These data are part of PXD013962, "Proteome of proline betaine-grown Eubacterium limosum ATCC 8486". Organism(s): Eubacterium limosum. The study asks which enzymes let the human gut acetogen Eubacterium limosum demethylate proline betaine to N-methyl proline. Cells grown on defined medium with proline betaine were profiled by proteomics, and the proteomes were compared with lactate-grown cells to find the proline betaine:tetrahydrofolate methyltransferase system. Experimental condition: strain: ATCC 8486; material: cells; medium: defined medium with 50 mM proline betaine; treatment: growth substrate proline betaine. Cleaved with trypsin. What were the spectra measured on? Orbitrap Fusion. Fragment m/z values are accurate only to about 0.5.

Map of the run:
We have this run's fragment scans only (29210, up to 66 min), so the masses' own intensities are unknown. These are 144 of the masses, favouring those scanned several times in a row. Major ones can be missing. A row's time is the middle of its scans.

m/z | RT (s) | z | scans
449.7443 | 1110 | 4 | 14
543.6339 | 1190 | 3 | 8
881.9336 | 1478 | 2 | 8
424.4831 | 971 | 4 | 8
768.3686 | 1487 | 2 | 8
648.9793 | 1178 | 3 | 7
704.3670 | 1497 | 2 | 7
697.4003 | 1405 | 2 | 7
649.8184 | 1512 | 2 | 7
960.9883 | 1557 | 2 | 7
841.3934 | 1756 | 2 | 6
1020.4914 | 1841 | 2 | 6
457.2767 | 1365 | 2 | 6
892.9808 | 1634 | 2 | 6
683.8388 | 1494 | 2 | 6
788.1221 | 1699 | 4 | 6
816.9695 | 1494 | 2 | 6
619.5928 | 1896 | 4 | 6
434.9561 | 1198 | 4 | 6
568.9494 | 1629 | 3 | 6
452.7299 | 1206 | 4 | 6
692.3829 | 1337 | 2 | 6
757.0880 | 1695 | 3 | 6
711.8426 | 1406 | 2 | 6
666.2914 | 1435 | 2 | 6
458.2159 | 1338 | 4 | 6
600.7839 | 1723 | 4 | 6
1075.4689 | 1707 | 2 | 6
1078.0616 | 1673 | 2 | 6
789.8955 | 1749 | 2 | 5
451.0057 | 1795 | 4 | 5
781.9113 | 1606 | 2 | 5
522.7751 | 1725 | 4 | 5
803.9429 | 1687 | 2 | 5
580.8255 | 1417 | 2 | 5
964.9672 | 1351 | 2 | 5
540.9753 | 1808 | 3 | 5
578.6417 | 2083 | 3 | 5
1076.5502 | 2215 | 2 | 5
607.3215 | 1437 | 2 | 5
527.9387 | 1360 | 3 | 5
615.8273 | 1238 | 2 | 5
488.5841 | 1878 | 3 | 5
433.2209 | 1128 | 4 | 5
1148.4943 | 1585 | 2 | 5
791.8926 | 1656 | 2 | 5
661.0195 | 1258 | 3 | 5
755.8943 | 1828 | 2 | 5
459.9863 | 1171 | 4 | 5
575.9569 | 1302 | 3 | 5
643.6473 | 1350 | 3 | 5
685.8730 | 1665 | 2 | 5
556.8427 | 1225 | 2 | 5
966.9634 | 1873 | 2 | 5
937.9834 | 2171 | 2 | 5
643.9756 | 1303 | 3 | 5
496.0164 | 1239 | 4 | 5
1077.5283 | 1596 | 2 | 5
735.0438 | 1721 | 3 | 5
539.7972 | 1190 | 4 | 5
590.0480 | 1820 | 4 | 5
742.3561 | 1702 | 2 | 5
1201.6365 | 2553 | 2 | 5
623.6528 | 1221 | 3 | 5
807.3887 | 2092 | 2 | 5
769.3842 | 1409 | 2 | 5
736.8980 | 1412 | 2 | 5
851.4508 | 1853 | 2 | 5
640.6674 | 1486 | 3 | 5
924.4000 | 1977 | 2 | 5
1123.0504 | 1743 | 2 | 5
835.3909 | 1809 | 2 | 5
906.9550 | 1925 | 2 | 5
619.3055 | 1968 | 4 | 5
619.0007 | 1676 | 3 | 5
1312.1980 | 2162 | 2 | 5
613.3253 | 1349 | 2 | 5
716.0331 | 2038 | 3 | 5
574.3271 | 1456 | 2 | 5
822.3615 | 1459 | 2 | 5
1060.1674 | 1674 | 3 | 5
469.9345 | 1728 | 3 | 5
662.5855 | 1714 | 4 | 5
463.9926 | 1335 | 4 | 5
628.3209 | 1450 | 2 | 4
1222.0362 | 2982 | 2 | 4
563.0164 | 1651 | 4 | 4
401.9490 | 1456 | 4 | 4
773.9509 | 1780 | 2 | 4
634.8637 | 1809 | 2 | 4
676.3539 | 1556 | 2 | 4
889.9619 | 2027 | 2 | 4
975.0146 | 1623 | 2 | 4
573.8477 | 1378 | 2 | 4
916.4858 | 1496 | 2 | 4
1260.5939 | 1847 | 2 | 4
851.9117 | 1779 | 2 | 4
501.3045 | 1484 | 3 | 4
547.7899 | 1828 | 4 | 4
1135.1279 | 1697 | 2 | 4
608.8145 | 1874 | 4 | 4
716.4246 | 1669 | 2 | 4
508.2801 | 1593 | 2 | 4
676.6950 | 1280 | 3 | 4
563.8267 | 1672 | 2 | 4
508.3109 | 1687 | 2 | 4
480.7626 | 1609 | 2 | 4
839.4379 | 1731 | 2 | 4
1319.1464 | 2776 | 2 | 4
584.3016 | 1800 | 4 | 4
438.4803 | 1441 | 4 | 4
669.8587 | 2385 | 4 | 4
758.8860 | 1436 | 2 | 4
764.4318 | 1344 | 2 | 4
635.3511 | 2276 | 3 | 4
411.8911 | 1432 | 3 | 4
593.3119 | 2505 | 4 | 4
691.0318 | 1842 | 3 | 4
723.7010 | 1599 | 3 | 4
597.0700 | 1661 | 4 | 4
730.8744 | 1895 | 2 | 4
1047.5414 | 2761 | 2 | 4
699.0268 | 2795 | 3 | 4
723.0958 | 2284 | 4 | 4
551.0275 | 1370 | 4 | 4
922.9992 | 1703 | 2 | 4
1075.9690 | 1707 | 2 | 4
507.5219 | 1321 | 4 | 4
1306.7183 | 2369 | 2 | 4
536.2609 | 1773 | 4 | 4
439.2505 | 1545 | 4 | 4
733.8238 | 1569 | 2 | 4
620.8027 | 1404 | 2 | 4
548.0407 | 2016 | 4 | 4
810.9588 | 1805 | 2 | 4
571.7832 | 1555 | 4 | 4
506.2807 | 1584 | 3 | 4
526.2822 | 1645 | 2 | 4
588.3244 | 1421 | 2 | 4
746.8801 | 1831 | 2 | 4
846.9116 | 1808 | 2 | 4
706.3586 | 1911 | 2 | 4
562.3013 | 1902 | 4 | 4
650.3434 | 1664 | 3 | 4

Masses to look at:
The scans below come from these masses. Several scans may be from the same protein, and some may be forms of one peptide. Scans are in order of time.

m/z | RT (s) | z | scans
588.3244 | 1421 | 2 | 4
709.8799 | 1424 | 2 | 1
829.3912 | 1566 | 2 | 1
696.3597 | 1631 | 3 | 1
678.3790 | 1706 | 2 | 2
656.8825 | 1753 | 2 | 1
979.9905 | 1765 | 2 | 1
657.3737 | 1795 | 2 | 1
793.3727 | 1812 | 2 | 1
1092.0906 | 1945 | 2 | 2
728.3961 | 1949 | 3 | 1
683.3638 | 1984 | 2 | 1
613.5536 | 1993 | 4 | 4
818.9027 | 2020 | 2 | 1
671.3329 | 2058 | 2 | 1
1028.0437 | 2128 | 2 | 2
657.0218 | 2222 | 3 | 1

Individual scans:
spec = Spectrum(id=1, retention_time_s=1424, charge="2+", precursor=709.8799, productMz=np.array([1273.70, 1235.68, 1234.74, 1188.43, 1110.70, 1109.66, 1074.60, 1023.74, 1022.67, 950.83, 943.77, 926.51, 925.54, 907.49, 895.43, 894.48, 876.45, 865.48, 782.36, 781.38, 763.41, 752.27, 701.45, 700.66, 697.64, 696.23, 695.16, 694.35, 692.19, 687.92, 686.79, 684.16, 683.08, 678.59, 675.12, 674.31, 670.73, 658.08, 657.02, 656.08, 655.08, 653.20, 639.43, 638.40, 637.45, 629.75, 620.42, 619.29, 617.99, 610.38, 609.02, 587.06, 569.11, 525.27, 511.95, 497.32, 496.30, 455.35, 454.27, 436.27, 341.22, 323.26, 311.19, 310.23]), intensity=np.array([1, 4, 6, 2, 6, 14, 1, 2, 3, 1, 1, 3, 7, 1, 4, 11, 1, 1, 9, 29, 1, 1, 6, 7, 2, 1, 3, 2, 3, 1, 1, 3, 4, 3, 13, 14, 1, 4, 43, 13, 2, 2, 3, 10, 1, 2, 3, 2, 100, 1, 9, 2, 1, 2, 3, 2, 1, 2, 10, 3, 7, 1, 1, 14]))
ID: ALPDKLPSTADYK
ID confidence: high
Source protein: Protein-tyrosine-phosphatase (B2M23_08665, A0AAC9W364)
Fragment ions:
* 310.23 = y2
* 496.30 = y4
* 511.95 = y9^2
* 525.27 = b5
* 609.02 = y11-H2O^2
* 617.99 = y11^2
* 620.42 = b6-H2O
* 638.40 = b6
* 639.43 = b6 isotope
* 674.31 = y12^2
* 781.38 = y7
* 782.36 = y7 isotope
* 894.48 = y8
* 895.43 = y8 isotope
* 1022.67 = y9
* 1023.74 = y9 isotope
* 1109.66 = b11
* 1110.70 = b11 isotope
* 1234.74 = y11
* 1235.68 = y11 isotope

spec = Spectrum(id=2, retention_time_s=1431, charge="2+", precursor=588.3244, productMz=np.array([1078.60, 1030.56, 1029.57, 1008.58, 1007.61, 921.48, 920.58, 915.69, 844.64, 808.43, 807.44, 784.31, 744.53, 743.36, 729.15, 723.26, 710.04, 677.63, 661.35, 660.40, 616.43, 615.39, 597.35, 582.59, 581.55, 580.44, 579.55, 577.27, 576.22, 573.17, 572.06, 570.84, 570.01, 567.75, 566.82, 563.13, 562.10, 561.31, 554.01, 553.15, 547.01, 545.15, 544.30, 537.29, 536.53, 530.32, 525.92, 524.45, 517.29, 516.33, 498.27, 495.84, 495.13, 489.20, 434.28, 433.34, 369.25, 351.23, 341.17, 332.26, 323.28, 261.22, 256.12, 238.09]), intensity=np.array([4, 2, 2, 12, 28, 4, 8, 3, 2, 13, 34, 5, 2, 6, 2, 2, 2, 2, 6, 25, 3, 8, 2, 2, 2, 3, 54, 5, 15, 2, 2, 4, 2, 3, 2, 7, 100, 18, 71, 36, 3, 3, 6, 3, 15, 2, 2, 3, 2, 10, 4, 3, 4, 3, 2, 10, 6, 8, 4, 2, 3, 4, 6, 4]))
ID: unassigned

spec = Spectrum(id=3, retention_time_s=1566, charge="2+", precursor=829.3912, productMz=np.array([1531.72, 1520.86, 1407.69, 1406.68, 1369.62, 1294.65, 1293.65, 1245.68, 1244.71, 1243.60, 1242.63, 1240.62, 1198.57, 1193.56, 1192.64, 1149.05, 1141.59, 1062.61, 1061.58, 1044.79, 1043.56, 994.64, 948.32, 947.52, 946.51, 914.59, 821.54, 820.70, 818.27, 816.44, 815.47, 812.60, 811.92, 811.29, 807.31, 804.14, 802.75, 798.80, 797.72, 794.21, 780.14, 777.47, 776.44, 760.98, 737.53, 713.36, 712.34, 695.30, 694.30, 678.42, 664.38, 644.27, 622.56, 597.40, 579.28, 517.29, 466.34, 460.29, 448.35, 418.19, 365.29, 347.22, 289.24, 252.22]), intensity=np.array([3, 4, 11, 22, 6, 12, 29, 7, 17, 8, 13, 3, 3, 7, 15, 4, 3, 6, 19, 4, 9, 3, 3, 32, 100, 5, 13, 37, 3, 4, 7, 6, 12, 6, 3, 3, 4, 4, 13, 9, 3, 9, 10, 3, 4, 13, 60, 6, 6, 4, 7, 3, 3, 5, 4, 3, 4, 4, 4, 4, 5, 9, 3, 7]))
ID: HNLTMDPNAFVENR
ID confidence: high
Source protein: Arsenical resistance operon transcriptional repressor ArsD (B2M23_07415, A0AAC9QTF0)
Fragment ions:
* 252.22 = b2
* 289.24 = y2
* 347.22 = b3-H2O
* 365.29 = b3
* 418.19 = y3
* 448.35 = b4-H2O
* 466.34 = b4
* 517.29 = y4
* 579.28 = b5-H2O
* 597.40 = b5
* 664.38 = y5
* 694.30 = b6-H2O
* 712.34 = b6
* 713.36 = b6 isotope
* 760.98 = y13^2
* 820.70 = precursor-H2O^2
* 946.51 = y8
* 947.52 = y8 isotope
* 1043.56 = y9-H2O
* 1061.58 = y9
* 1062.61 = y9 isotope
* 1141.59 = b10
* 1192.64 = y10
* 1193.56 = y10 isotope
* 1240.62 = b11
* 1293.65 = y11
* 1294.65 = y11 isotope
* 1369.62 = b12
* 1406.68 = y12
* 1407.69 = y12 isotope
* 1520.86 = y13

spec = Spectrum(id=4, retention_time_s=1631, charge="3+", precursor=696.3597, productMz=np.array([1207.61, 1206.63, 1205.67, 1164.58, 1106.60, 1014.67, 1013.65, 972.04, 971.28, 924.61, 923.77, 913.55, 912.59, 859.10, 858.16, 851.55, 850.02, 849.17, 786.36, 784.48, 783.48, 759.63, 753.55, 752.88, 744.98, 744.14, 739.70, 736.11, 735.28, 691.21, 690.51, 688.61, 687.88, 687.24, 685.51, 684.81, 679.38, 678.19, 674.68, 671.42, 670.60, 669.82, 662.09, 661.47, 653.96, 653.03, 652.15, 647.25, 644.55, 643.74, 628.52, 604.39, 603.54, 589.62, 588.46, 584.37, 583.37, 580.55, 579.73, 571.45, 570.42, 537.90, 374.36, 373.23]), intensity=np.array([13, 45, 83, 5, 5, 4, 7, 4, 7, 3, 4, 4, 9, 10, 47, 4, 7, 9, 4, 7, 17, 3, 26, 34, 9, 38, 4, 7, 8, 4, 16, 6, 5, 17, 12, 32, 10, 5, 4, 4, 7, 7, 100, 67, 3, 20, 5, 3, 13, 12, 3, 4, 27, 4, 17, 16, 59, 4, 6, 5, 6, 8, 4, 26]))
ID: KLQAEDFNQTESLPLPEK
ID confidence: high
Source protein: Protein-tyrosine-phosphatase (B2M23_08665, A0AAC9W364)
Fragment ions:
* 373.23 = y3
* 374.36 = y3 isotope
* 537.90 = b9^2
* 570.42 = b5
* 583.37 = y5
* 584.37 = y5 isotope
* 588.46 = b10^2
* 628.52 = y11^2
* 643.74 = b11-H2O^2
* 653.03 = b11^2
* 679.38 = y6-NH3
* 685.51 = b6
* 690.51 = precursor-H2O^3
* 744.14 = b13-H2O^2
* 752.88 = b13^2
* 759.63 = y13^2
* 783.48 = y7
* 784.48 = y7 isotope
* 849.17 = b15-H2O^2
* 858.16 = b15^2
* 912.59 = y8
* 913.55 = y8 isotope
* 923.77 = y16^2
* 1013.65 = y9
* 1014.67 = y9 isotope

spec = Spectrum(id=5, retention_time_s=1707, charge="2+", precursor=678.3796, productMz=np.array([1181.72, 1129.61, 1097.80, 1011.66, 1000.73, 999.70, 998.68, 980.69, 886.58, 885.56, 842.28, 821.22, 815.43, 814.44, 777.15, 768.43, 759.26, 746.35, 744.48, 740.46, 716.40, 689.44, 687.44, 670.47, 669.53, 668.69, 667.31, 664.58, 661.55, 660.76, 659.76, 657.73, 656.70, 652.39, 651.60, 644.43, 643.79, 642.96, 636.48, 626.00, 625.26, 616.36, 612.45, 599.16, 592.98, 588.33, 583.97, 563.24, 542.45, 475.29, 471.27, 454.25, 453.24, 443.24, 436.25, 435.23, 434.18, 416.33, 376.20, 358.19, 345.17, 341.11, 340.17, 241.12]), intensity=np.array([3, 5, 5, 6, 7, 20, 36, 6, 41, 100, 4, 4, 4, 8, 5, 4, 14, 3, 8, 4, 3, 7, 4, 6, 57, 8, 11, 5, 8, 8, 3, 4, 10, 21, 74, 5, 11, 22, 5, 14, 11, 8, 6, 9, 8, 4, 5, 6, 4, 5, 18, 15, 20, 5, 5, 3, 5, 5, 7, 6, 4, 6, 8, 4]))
ID: GNSVLPVTLVNDK
ID confidence: high
Source protein: Arsenical resistance operon transcriptional repressor ArsD (B2M23_07415, A0AAC9QTF0)
Fragment ions:
* 241.12 = b3-H2O
* 340.17 = b4-H2O
* 376.20 = y3
* 453.24 = b5-H2O
* 471.27 = b5
* 475.29 = y4
* 588.33 = y5
* 592.98 = y11^2
* 667.31 = b7
* 669.53 = precursor-H2O^2
* 689.44 = y6
* 740.46 = a8
* 768.43 = b8
* 885.56 = y8
* 886.58 = y8 isotope
* 998.68 = y9
* 999.70 = y9 isotope
* 1097.80 = y10
* 1181.72 = a12

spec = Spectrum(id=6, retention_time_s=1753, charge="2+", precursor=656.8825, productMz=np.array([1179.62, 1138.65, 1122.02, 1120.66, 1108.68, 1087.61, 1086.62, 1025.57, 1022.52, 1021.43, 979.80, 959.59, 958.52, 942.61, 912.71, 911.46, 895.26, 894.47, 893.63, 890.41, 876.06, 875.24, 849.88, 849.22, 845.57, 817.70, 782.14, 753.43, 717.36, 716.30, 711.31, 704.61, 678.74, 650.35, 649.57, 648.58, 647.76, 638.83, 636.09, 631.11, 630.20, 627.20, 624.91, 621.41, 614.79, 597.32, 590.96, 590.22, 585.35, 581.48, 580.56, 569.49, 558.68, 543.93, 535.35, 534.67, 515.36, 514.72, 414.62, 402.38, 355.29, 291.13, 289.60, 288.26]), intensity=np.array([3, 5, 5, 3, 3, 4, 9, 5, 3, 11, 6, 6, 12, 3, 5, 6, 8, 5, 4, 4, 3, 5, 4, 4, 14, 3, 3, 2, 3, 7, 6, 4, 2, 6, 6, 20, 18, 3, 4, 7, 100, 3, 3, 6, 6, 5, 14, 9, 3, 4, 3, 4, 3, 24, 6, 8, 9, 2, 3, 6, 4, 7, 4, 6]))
ID: LIQLENSINIR
ID confidence: high
Source protein: Protein-tyrosine-phosphatase (B2M23_08665, A0AAC9W364)
Fragment ions:
* 288.26 = y2
* 355.29 = b3
* 402.38 = y3
* 515.36 = y4
* 543.93 = y9^2
* 585.35 = y5-NH3
* 597.32 = b5
* 647.76 = precursor-H2O^2
* 711.31 = b6
* 716.30 = y6
* 717.36 = y6 isotope
* 845.57 = y7
* 893.63 = b8-H2O
* 894.47 = b8-NH3
* 911.46 = b8
* 958.52 = y8
* 959.59 = y8 isotope
* 1025.57 = b9
* 1086.62 = y9
* 1087.61 = y9 isotope
* 1120.66 = b10-H2O
* 1138.65 = b10

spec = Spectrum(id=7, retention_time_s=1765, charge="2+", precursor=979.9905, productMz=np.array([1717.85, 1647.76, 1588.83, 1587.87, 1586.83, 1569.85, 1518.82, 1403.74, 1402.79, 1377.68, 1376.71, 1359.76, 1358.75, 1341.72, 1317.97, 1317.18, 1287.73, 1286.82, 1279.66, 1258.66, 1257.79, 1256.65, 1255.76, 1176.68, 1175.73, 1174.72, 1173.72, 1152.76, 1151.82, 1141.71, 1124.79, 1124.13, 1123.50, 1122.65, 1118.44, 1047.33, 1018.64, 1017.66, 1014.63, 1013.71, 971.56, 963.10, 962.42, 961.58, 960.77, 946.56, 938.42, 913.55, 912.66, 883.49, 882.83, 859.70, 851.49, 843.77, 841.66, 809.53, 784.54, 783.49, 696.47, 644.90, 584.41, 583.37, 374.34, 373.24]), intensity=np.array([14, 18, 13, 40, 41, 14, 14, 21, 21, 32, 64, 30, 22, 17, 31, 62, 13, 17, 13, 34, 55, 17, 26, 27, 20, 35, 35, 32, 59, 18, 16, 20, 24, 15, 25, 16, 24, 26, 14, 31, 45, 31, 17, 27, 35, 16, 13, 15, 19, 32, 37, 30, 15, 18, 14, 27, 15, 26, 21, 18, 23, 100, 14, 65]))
Against scan 4, the neutral mass is about 128.09 Da lighter. The peaks in common include that scan's y3, y5, y7, y8 and y9. Moved by the same mass, divided by the ion's charge: scan 4's y16^2 to 859.70 (y15^2 here).
ID: LQAEDFNQTESLPLPEK
ID confidence: high
Source protein: Protein-tyrosine-phosphatase (B2M23_08665, A0AAC9W364)
Fragment ions:
* 373.24 = y3
* 374.34 = y3 isotope
* 583.37 = y5
* 584.41 = y5 isotope
* 696.47 = y6
* 783.49 = y7
* 784.54 = y7 isotope
* 859.70 = y15^2
* 912.66 = y8
* 946.56 = b8
* 1013.71 = y9
* 1014.63 = y9 isotope
* 1141.71 = y10
* 1176.68 = b10
* 1255.76 = y11
* 1256.65 = y11 isotope
* 1358.75 = b12-H2O
* 1376.71 = b12
* 1377.68 = b12 isotope
* 1402.79 = y12
* 1403.74 = y12 isotope
* 1569.85 = b14-NH3
* 1586.83 = b14
* 1587.87 = b14 isotope
* 1717.85 = y15

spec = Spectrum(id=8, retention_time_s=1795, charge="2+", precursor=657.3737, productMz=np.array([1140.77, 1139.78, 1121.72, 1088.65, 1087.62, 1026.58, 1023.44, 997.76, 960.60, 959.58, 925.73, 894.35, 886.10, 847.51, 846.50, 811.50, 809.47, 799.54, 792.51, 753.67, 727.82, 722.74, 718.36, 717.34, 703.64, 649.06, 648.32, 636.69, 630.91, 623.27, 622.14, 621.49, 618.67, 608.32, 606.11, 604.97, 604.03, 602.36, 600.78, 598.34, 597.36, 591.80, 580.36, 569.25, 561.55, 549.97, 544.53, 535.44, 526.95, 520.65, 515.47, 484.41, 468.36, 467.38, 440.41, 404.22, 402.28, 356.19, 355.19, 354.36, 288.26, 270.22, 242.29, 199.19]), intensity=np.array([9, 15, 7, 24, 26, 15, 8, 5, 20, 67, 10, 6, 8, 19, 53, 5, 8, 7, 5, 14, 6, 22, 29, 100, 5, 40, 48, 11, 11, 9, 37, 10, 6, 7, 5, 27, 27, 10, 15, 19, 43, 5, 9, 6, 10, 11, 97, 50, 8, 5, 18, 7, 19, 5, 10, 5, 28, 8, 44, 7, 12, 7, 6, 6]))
Relative to scan 6, this peptide measures about 0.98 Da heavier. The peaks in common include scan 6's b3, b5, y2, y3 and y4.
ID: LIQLEN(deam)SINIR
ID confidence: high
Source protein: Protein-tyrosine-phosphatase (B2M23_08665, A0AAC9W364)
Fragment ions:
* 199.19 = a2
* 270.22 = y2-H2O
* 288.26 = y2
* 355.19 = b3
* 356.19 = b3 isotope
* 402.28 = y3
* 440.41 = a4
* 468.36 = b4
* 515.47 = y4
* 535.44 = y9-H2O^2
* 544.53 = y9^2
* 580.36 = b5-NH3
* 597.36 = b5
* 598.34 = b5 isotope
* 600.78 = y10^2
* 602.36 = y5
* 648.32 = precursor-H2O^2
* 717.34 = y6
* 718.36 = y6 isotope
* 799.54 = b7
* 846.50 = y7
* 847.51 = y7 isotope
* 959.58 = y8
* 960.60 = y8 isotope
* 1026.58 = b9
* 1087.62 = y9
* 1121.72 = b10-H2O
* 1139.78 = b10
* 1140.77 = b10 isotope

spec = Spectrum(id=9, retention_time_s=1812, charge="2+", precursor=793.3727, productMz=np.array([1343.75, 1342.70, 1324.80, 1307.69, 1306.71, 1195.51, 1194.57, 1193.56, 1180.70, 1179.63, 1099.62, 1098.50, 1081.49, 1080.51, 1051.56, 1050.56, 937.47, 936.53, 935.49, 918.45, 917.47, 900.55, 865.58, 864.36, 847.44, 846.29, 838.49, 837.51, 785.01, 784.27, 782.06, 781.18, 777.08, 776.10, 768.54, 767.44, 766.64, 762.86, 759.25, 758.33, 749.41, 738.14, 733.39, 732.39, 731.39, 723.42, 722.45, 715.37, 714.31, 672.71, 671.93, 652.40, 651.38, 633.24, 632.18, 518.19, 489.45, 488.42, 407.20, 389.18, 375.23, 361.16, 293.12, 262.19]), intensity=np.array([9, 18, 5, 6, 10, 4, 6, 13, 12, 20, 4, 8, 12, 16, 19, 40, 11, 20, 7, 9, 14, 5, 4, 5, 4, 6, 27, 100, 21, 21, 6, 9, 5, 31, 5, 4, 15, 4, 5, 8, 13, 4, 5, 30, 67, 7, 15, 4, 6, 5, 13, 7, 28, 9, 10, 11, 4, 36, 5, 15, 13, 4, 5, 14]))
ID: ENYENVDAYLLDK
ID confidence: high
Source protein: Protein-tyrosine-phosphatase (B2M23_08665, A0AAC9W364)
Fragment ions:
* 262.19 = y2
* 375.23 = y3
* 389.18 = b3-H2O
* 407.20 = b3
* 488.42 = y4
* 489.45 = y4 isotope
* 518.19 = b4-H2O
* 632.18 = b5-H2O
* 651.38 = y5
* 652.40 = y5 isotope
* 671.93 = y11^2
* 722.45 = y6
* 723.42 = y6 isotope
* 731.39 = b6-H2O
* 732.39 = b6-H2O isotope
* 749.41 = b6
* 784.27 = precursor-H2O^2
* 837.51 = y7
* 838.49 = y7 isotope
* 846.29 = b7-H2O
* 864.36 = b7
* 917.47 = b8-H2O
* 918.45 = b8-H2O isotope
* 935.49 = b8
* 936.53 = y8
* 937.47 = y8 isotope
* 1050.56 = y9
* 1051.56 = y9 isotope
* 1080.51 = b9-H2O
* 1098.50 = b9
* 1099.62 = b9 isotope
* 1179.63 = y10
* 1180.70 = y10 isotope
* 1193.56 = b10-H2O
* 1306.71 = b11-H2O
* 1342.70 = y11
* 1343.75 = y11 isotope

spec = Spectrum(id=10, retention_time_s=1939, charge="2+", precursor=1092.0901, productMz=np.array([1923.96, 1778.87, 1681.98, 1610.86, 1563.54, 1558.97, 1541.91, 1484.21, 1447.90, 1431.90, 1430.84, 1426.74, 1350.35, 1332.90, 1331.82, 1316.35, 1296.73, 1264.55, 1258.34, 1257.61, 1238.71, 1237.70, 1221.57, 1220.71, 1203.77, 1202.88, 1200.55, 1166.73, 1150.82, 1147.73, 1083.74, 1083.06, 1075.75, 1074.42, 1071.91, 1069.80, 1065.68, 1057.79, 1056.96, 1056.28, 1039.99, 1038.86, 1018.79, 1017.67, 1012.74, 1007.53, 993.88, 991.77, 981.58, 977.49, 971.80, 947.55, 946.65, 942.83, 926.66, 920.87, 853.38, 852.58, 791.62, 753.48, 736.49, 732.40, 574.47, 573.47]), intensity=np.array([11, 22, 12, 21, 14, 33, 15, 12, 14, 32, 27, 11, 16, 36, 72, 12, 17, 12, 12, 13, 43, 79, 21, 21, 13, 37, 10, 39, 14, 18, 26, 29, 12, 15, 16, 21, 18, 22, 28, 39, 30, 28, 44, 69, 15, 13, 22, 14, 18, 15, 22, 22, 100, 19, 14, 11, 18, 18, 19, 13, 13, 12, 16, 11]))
ID: KIYGYQVENAAPLYAEILK
ID confidence: high
Source protein: Protein-tyrosine-phosphatase (B2M23_08665, A0AAC9W364)
Fragment ions:
* 573.47 = y5
* 736.49 = y6 or b6-NH3
* 753.48 = b6
* 852.58 = b7
* 946.65 = y8
* 947.55 = y8 isotope
* 971.80 = y17^2
* 981.58 = b8
* 1017.67 = y9
* 1018.79 = y9 isotope
* 1083.06 = precursor-H2O^2
* 1166.73 = b10
* 1202.88 = y11
* 1203.77 = y11 isotope
* 1220.71 = b11-NH3
* 1237.70 = b11
* 1238.71 = b11 isotope
* 1331.82 = y12
* 1332.90 = y12 isotope
* 1430.84 = y13
* 1447.90 = b13
* 1541.91 = y14-NH3
* 1558.97 = y14
* 1610.86 = b14
* 1681.98 = b15
* 1778.87 = y16

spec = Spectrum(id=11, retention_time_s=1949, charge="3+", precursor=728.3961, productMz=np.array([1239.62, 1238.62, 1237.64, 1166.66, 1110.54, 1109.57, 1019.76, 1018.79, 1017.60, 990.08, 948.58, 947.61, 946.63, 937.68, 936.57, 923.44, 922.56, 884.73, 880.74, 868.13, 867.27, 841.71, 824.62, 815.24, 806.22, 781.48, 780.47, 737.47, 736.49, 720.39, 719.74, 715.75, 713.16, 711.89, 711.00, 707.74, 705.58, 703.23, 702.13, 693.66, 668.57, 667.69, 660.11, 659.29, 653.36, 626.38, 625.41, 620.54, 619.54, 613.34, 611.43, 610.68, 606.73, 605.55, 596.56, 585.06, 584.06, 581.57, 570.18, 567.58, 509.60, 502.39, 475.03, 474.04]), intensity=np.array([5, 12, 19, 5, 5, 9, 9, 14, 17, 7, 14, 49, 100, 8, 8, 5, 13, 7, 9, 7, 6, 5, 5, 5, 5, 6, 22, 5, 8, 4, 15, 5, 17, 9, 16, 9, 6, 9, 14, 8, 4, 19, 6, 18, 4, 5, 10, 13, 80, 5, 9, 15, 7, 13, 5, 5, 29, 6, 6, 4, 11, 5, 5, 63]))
Same neutral mass as scan 10, in a different charge state and at about the same time. Recurring here: that scan's b10, b11, y8 and y9.
ID: KIYGYQVENAAPLYAEILK
ID confidence: high
Source protein: Protein-tyrosine-phosphatase (B2M23_08665, A0AAC9W364)
Fragment ions:
* 474.04 = y8^2
* 502.39 = y4
* 509.60 = y9^2
* 584.06 = b10^2
* 619.54 = b11^2
* 625.41 = b5
* 626.38 = b5 isotope
* 667.69 = b12^2
* 736.49 = y6
* 737.47 = y6 isotope
* 806.22 = b14^2
* 841.71 = b15^2
* 946.63 = y8
* 947.61 = y8 isotope
* 1017.60 = y9
* 1166.66 = b10
* 1237.64 = b11
* 1238.62 = b11 isotope

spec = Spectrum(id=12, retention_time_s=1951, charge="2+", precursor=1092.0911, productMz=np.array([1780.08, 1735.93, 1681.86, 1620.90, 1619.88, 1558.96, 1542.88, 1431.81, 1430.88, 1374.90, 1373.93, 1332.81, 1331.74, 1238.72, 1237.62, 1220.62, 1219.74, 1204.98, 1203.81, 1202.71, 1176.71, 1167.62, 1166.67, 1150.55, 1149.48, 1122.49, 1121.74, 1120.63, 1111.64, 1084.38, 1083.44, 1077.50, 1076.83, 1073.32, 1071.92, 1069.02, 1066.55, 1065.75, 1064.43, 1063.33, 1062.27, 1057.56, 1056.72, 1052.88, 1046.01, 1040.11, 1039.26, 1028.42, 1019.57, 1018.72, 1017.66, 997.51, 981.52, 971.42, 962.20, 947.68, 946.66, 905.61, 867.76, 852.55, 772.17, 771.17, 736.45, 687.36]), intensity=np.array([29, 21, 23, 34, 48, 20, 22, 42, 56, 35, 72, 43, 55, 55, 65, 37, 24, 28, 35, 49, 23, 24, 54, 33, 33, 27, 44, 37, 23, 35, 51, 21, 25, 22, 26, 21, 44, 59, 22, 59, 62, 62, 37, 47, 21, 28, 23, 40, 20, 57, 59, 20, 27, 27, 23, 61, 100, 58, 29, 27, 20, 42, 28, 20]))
The same neutral mass as scan 11, in a different charge state and at about the same time. The peaks in common include that scan's b10, b11, y8 and y9.
ID: KIYGYQVENAAPLYAEILK
ID confidence: high
Source protein: Protein-tyrosine-phosphatase (B2M23_08665, A0AAC9W364)
Fragment ions:
* 736.45 = y6 or b6-NH3
* 852.55 = b7
* 946.66 = y8
* 947.68 = y8 isotope
* 981.52 = b8
* 1017.66 = y9
* 1077.50 = b9-H2O
* 1083.44 = precursor-H2O^2
* 1166.67 = b10
* 1167.62 = b10 isotope
* 1202.71 = y11
* 1203.81 = y11 isotope
* 1219.74 = b11-H2O
* 1237.62 = b11
* 1238.72 = b11 isotope
* 1331.74 = y12
* 1332.81 = y12 isotope
* 1430.88 = y13
* 1431.81 = y13 isotope
* 1558.96 = y14
* 1681.86 = b15

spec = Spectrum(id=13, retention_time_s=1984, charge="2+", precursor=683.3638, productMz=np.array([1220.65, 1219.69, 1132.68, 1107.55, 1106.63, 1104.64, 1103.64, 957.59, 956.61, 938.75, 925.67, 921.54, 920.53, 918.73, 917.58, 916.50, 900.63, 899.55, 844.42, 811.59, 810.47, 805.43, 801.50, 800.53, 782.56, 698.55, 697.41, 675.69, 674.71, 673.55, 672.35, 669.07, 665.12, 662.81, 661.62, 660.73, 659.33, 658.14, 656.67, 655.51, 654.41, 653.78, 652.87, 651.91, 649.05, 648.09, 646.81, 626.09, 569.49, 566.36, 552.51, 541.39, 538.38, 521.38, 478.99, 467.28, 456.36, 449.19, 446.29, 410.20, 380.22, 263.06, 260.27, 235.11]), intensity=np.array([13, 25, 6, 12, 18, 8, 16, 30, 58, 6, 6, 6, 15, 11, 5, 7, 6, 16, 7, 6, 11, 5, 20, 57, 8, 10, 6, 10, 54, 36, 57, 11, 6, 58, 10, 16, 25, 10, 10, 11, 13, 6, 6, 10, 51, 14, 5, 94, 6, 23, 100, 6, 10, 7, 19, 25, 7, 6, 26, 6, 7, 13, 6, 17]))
ID: DFFGVKPEWLK
ID confidence: high
Source protein: Protein-tyrosine-phosphatase (B2M23_08665, A0AAC9W364)
Fragment ions:
* 235.11 = a2
* 260.27 = y2
* 263.06 = b2
* 410.20 = b3
* 446.29 = y3
* 449.19 = b4-H2O
* 467.28 = b4
* 478.99 = y8^2
* 552.51 = y9^2
* 566.36 = b5
* 626.09 = y10^2
* 654.41 = y5-H2O
* 672.35 = y5
* 674.71 = precursor-H2O^2
* 782.56 = y6-H2O
* 800.53 = y6
* 801.50 = y6 isotope
* 899.55 = y7
* 900.63 = y7 isotope
* 920.53 = b8
* 921.54 = b8 isotope
* 956.61 = y8
* 957.59 = y8 isotope
* 1103.64 = y9
* 1104.64 = y9 isotope
* 1106.63 = b9
* 1107.55 = b9 isotope
* 1219.69 = b10
* 1220.65 = b10 isotope

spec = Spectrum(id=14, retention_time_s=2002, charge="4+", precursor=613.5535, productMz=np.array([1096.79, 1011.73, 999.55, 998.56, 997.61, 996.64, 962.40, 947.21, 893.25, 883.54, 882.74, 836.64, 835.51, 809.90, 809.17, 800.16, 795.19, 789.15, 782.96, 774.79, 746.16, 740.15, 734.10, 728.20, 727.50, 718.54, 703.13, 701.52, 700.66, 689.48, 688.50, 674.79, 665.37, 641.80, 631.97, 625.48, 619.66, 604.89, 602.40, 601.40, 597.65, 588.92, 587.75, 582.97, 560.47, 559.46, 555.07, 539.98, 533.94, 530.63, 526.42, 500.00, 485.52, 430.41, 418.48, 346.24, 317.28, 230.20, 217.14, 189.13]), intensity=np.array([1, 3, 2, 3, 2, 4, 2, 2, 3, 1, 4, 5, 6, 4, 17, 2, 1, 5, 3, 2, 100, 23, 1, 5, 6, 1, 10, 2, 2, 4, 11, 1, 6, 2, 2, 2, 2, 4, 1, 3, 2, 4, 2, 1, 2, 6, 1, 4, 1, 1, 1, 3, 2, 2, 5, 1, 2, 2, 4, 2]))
ID: SEELAHLSDKDVEYFEELGLK
ID confidence: high
Source protein: Protein-tyrosine-phosphatase (B2M23_08665, A0AAC9W364)
Fragment ions:
* 217.14 = b2
* 418.48 = y7^2
* 430.41 = y4
* 500.00 = y8^2
* 559.46 = y5
* 560.47 = y5 isotope
* 688.50 = y6
* 689.48 = y6 isotope
* 703.13 = y18^3
* 727.50 = b13^2
* 740.15 = y19-H2O^3 or y19-NH3^3
* 746.16 = y19^3
* 809.17 = b14^2
* 835.51 = y7
* 893.25 = y15^2
* 998.56 = y8
* 999.55 = y8 isotope
* 1011.73 = b17^2

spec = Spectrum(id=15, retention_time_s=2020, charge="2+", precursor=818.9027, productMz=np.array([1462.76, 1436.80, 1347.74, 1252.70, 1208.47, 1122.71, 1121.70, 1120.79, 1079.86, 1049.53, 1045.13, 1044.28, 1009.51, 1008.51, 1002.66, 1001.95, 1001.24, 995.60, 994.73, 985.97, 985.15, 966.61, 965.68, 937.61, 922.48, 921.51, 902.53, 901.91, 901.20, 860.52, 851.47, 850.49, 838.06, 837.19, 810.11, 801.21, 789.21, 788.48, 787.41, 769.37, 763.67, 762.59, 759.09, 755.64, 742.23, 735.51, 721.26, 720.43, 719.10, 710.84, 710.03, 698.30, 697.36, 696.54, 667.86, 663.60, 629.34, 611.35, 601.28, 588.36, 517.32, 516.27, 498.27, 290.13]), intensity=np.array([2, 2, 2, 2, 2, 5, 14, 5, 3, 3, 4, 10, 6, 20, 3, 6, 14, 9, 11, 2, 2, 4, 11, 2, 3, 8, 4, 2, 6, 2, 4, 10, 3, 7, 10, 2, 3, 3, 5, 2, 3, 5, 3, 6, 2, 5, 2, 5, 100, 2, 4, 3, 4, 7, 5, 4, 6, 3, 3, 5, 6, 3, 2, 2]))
ID: ISPSMLSADFANLDR
ID confidence: high
Source protein: Ribulose-phosphate 3-epimerase (rpe, A0AAC9QS97)
Fragment ions:
* 290.13 = y2
* 498.27 = b5-H2O
* 516.27 = b5
* 517.32 = y4
* 588.36 = y5
* 611.35 = b6-H2O
* 629.34 = b6
* 719.10 = y13^2
* 735.51 = y6
* 762.59 = y14^2
* 769.37 = b8-H2O
* 787.41 = b8
* 788.48 = b8 isotope
* 810.11 = precursor-H2O^2
* 850.49 = y7
* 851.47 = y7 isotope
* 902.53 = b9
* 921.51 = y8
* 922.48 = y8 isotope
* 1008.51 = y9
* 1009.51 = y9 isotope
* 1049.53 = b10
* 1121.70 = y10
* 1122.71 = y10 isotope
* 1252.70 = y11
* 1347.74 = b13
* 1436.80 = y13
* 1462.76 = b14

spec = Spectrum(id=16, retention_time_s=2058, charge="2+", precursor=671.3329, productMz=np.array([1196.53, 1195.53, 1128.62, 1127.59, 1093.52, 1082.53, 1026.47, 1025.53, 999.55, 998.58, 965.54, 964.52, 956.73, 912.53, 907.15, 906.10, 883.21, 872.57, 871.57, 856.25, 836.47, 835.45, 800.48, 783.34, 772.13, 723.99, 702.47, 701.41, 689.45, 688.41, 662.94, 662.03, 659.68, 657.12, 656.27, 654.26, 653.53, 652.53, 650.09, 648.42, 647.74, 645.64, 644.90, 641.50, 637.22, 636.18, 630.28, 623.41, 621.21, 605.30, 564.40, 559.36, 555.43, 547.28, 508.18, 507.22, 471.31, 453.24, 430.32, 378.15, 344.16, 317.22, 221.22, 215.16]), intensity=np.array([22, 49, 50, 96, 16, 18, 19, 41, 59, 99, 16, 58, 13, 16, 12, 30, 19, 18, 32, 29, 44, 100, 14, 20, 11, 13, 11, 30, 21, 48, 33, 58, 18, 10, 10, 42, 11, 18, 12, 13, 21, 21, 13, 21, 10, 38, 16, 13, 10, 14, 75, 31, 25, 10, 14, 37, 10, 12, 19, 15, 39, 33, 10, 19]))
Against scan 14, this peptide measures about 1109.53 Da lighter. Shared peaks include scan 14's y4, y5, y6, y7 and y8.
ID: DVEYFEELGLK
ID confidence: high
Source protein: Protein-tyrosine-phosphatase (B2M23_08665, A0AAC9W364)
Fragment ions:
* 215.16 = b2
* 317.22 = y3
* 344.16 = b3
* 430.32 = y4
* 507.22 = b4
* 508.18 = b4 isotope
* 559.36 = y5
* 564.40 = y9^2
* 654.26 = b5
* 662.03 = precursor-H2O^2
* 688.41 = y6
* 689.45 = y6 isotope
* 783.34 = b6
* 835.45 = y7
* 836.47 = y7 isotope
* 998.58 = y8
* 999.55 = y8 isotope
* 1025.53 = b8
* 1026.47 = b8 isotope
* 1082.53 = b9
* 1127.59 = y9
* 1128.62 = y9 isotope
* 1195.53 = b10
* 1196.53 = b10 isotope

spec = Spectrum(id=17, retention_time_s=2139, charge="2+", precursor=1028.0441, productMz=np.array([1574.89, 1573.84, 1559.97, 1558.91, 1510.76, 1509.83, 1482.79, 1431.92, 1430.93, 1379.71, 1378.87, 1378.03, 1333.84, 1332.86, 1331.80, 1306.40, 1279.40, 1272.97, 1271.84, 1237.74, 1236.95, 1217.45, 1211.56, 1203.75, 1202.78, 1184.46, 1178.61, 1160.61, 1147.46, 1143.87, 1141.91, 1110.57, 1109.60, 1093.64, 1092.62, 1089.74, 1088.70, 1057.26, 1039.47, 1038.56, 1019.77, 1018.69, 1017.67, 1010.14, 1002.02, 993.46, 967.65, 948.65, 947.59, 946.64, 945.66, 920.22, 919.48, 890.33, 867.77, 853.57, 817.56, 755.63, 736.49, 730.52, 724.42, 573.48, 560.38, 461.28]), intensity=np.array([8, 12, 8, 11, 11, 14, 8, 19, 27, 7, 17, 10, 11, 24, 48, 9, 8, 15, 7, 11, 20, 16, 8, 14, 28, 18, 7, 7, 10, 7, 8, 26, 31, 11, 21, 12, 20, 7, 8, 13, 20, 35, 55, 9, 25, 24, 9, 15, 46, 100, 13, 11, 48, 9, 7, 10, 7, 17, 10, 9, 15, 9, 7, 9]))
Compared with scan 10, the neutral mass is about 128.09 Da lighter. Recurring here: scan 10's y5, y8, y9, y11, y12, y13 and y14. Moved by the same mass: that scan's b7 to 724.42 (b6 here), b8 to 853.57 (b7 here), b10 to 1038.56 (b9 here), b11 to 1109.60 (b10 here), b14 to 1482.79 (b13 here).
ID: IYGYQVENAAPLYAEILK
ID confidence: high
Source protein: Protein-tyrosine-phosphatase (B2M23_08665, A0AAC9W364)
Fragment ions:
* 573.48 = y5
* 724.42 = b6
* 736.49 = y6
* 853.57 = b7
* 890.33 = y16^2
* 946.64 = y8
* 947.59 = y8 isotope
* 967.65 = b8
* 1017.67 = y9
* 1018.69 = y9 isotope
* 1038.56 = b9
* 1039.47 = b9 isotope
* 1088.70 = y10
* 1089.74 = y10 isotope
* 1092.62 = b10-NH3
* 1093.64 = b10-NH3 isotope
* 1109.60 = b10
* 1110.57 = b10 isotope
* 1178.61 = a11
* 1202.78 = y11
* 1203.75 = y11 isotope
* 1331.80 = y12
* 1332.86 = y12 isotope
* 1430.93 = y13
* 1431.92 = y13 isotope
* 1482.79 = b13
* 1558.91 = y14
* 1559.97 = y14 isotope

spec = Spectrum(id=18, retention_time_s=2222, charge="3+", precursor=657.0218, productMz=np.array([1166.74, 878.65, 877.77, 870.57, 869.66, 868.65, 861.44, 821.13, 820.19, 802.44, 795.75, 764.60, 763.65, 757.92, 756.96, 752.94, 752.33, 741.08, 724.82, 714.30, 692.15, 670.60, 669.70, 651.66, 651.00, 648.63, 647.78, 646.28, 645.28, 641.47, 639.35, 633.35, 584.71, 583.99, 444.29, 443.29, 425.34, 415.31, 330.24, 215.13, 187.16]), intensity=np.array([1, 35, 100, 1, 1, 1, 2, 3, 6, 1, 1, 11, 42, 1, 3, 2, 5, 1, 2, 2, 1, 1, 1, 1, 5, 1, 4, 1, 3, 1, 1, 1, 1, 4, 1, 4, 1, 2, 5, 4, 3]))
ID: TIDLPFDVHLMISEPLK with an M+1 precursor
ID confidence: fairly high
Source protein: Ribulose-phosphate 3-epimerase (rpe, A0AAC9QS97)
Fragment ions:
* 187.16 = a2
* 215.13 = b2
* 330.24 = b3
* 415.31 = a4
* 443.29 = b4
* 444.29 = b4 isotope
* 583.99 = y10^2
* 651.00 = precursor-H2O^3
* 763.65 = y13^2
* 802.44 = b7
* 820.19 = y14^2
* 877.77 = y15^2
* 1166.74 = y10

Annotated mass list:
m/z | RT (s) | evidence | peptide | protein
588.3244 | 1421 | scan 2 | unlabelled | -
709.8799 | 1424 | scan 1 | ALPDKLPSTADYK | Protein-tyrosine-phosphatase (A0AAC9W364)
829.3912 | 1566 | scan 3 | HNLTMDPNAFVENR | Arsenical resistance operon transcriptional repressor ArsD (A0AAC9QTF0)
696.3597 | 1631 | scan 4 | KLQAEDFNQTESLPLPEK | Protein-tyrosine-phosphatase (A0AAC9W364)
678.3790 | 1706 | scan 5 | GNSVLPVTLVNDK | Arsenical resistance operon transcriptional repressor ArsD (A0AAC9QTF0)
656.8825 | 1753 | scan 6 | LIQLENSINIR | Protein-tyrosine-phosphatase (A0AAC9W364)
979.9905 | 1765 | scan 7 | LQAEDFNQTESLPLPEK | Protein-tyrosine-phosphatase (A0AAC9W364)
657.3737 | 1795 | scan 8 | LIQLEN(deam)SINIR | Protein-tyrosine-phosphatase (A0AAC9W364)
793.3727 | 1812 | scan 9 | ENYENVDAYLLDK | Protein-tyrosine-phosphatase (A0AAC9W364)
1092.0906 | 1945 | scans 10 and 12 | KIYGYQVENAAPLYAEILK | Protein-tyrosine-phosphatase (A0AAC9W364)
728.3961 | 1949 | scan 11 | KIYGYQVENAAPLYAEILK | Protein-tyrosine-phosphatase (A0AAC9W364)
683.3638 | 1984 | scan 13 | DFFGVKPEWLK | Protein-tyrosine-phosphatase (A0AAC9W364)
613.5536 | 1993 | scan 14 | SEELAHLSDKDVEYFEELGLK | Protein-tyrosine-phosphatase (A0AAC9W364)
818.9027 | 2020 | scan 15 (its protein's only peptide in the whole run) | ISPSMLSADFANLDR | rpe (rests on one peptide)
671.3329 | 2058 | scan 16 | DVEYFEELGLK | Protein-tyrosine-phosphatase (A0AAC9W364)
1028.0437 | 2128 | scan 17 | IYGYQVENAAPLYAEILK | Protein-tyrosine-phosphatase (A0AAC9W364)
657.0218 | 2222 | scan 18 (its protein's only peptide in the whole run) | TIDLPFDVHLMISEPLK with an M+1 precursor | rpe (rests on one peptide)

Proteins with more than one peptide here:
- Scans 1, 4, 6, 7, 8, 9, 10, 11, 12, 13, 14, 16 and 17: 10 peptides of Protein-tyrosine-phosphatase (B2M23_08665, A0AAC9W364). These scans cover residues 28-45, 70-80, 101-121, 134-146, 175-193, 271-281 and 289-301 of its 322 residues.
- Scans 3 and 5: 2 peptides of Arsenical resistance operon transcriptional repressor ArsD (B2M23_07415, A0AAC9QTF0). These scans cover residues 46-59 and 69-81 of its 103 residues.
- Scans 15 and 18: 2 peptides of Ribulose-phosphate 3-epimerase (rpe, A0AAC9QS97). These scans cover residues 5-19 and 58-74 of its 219 residues.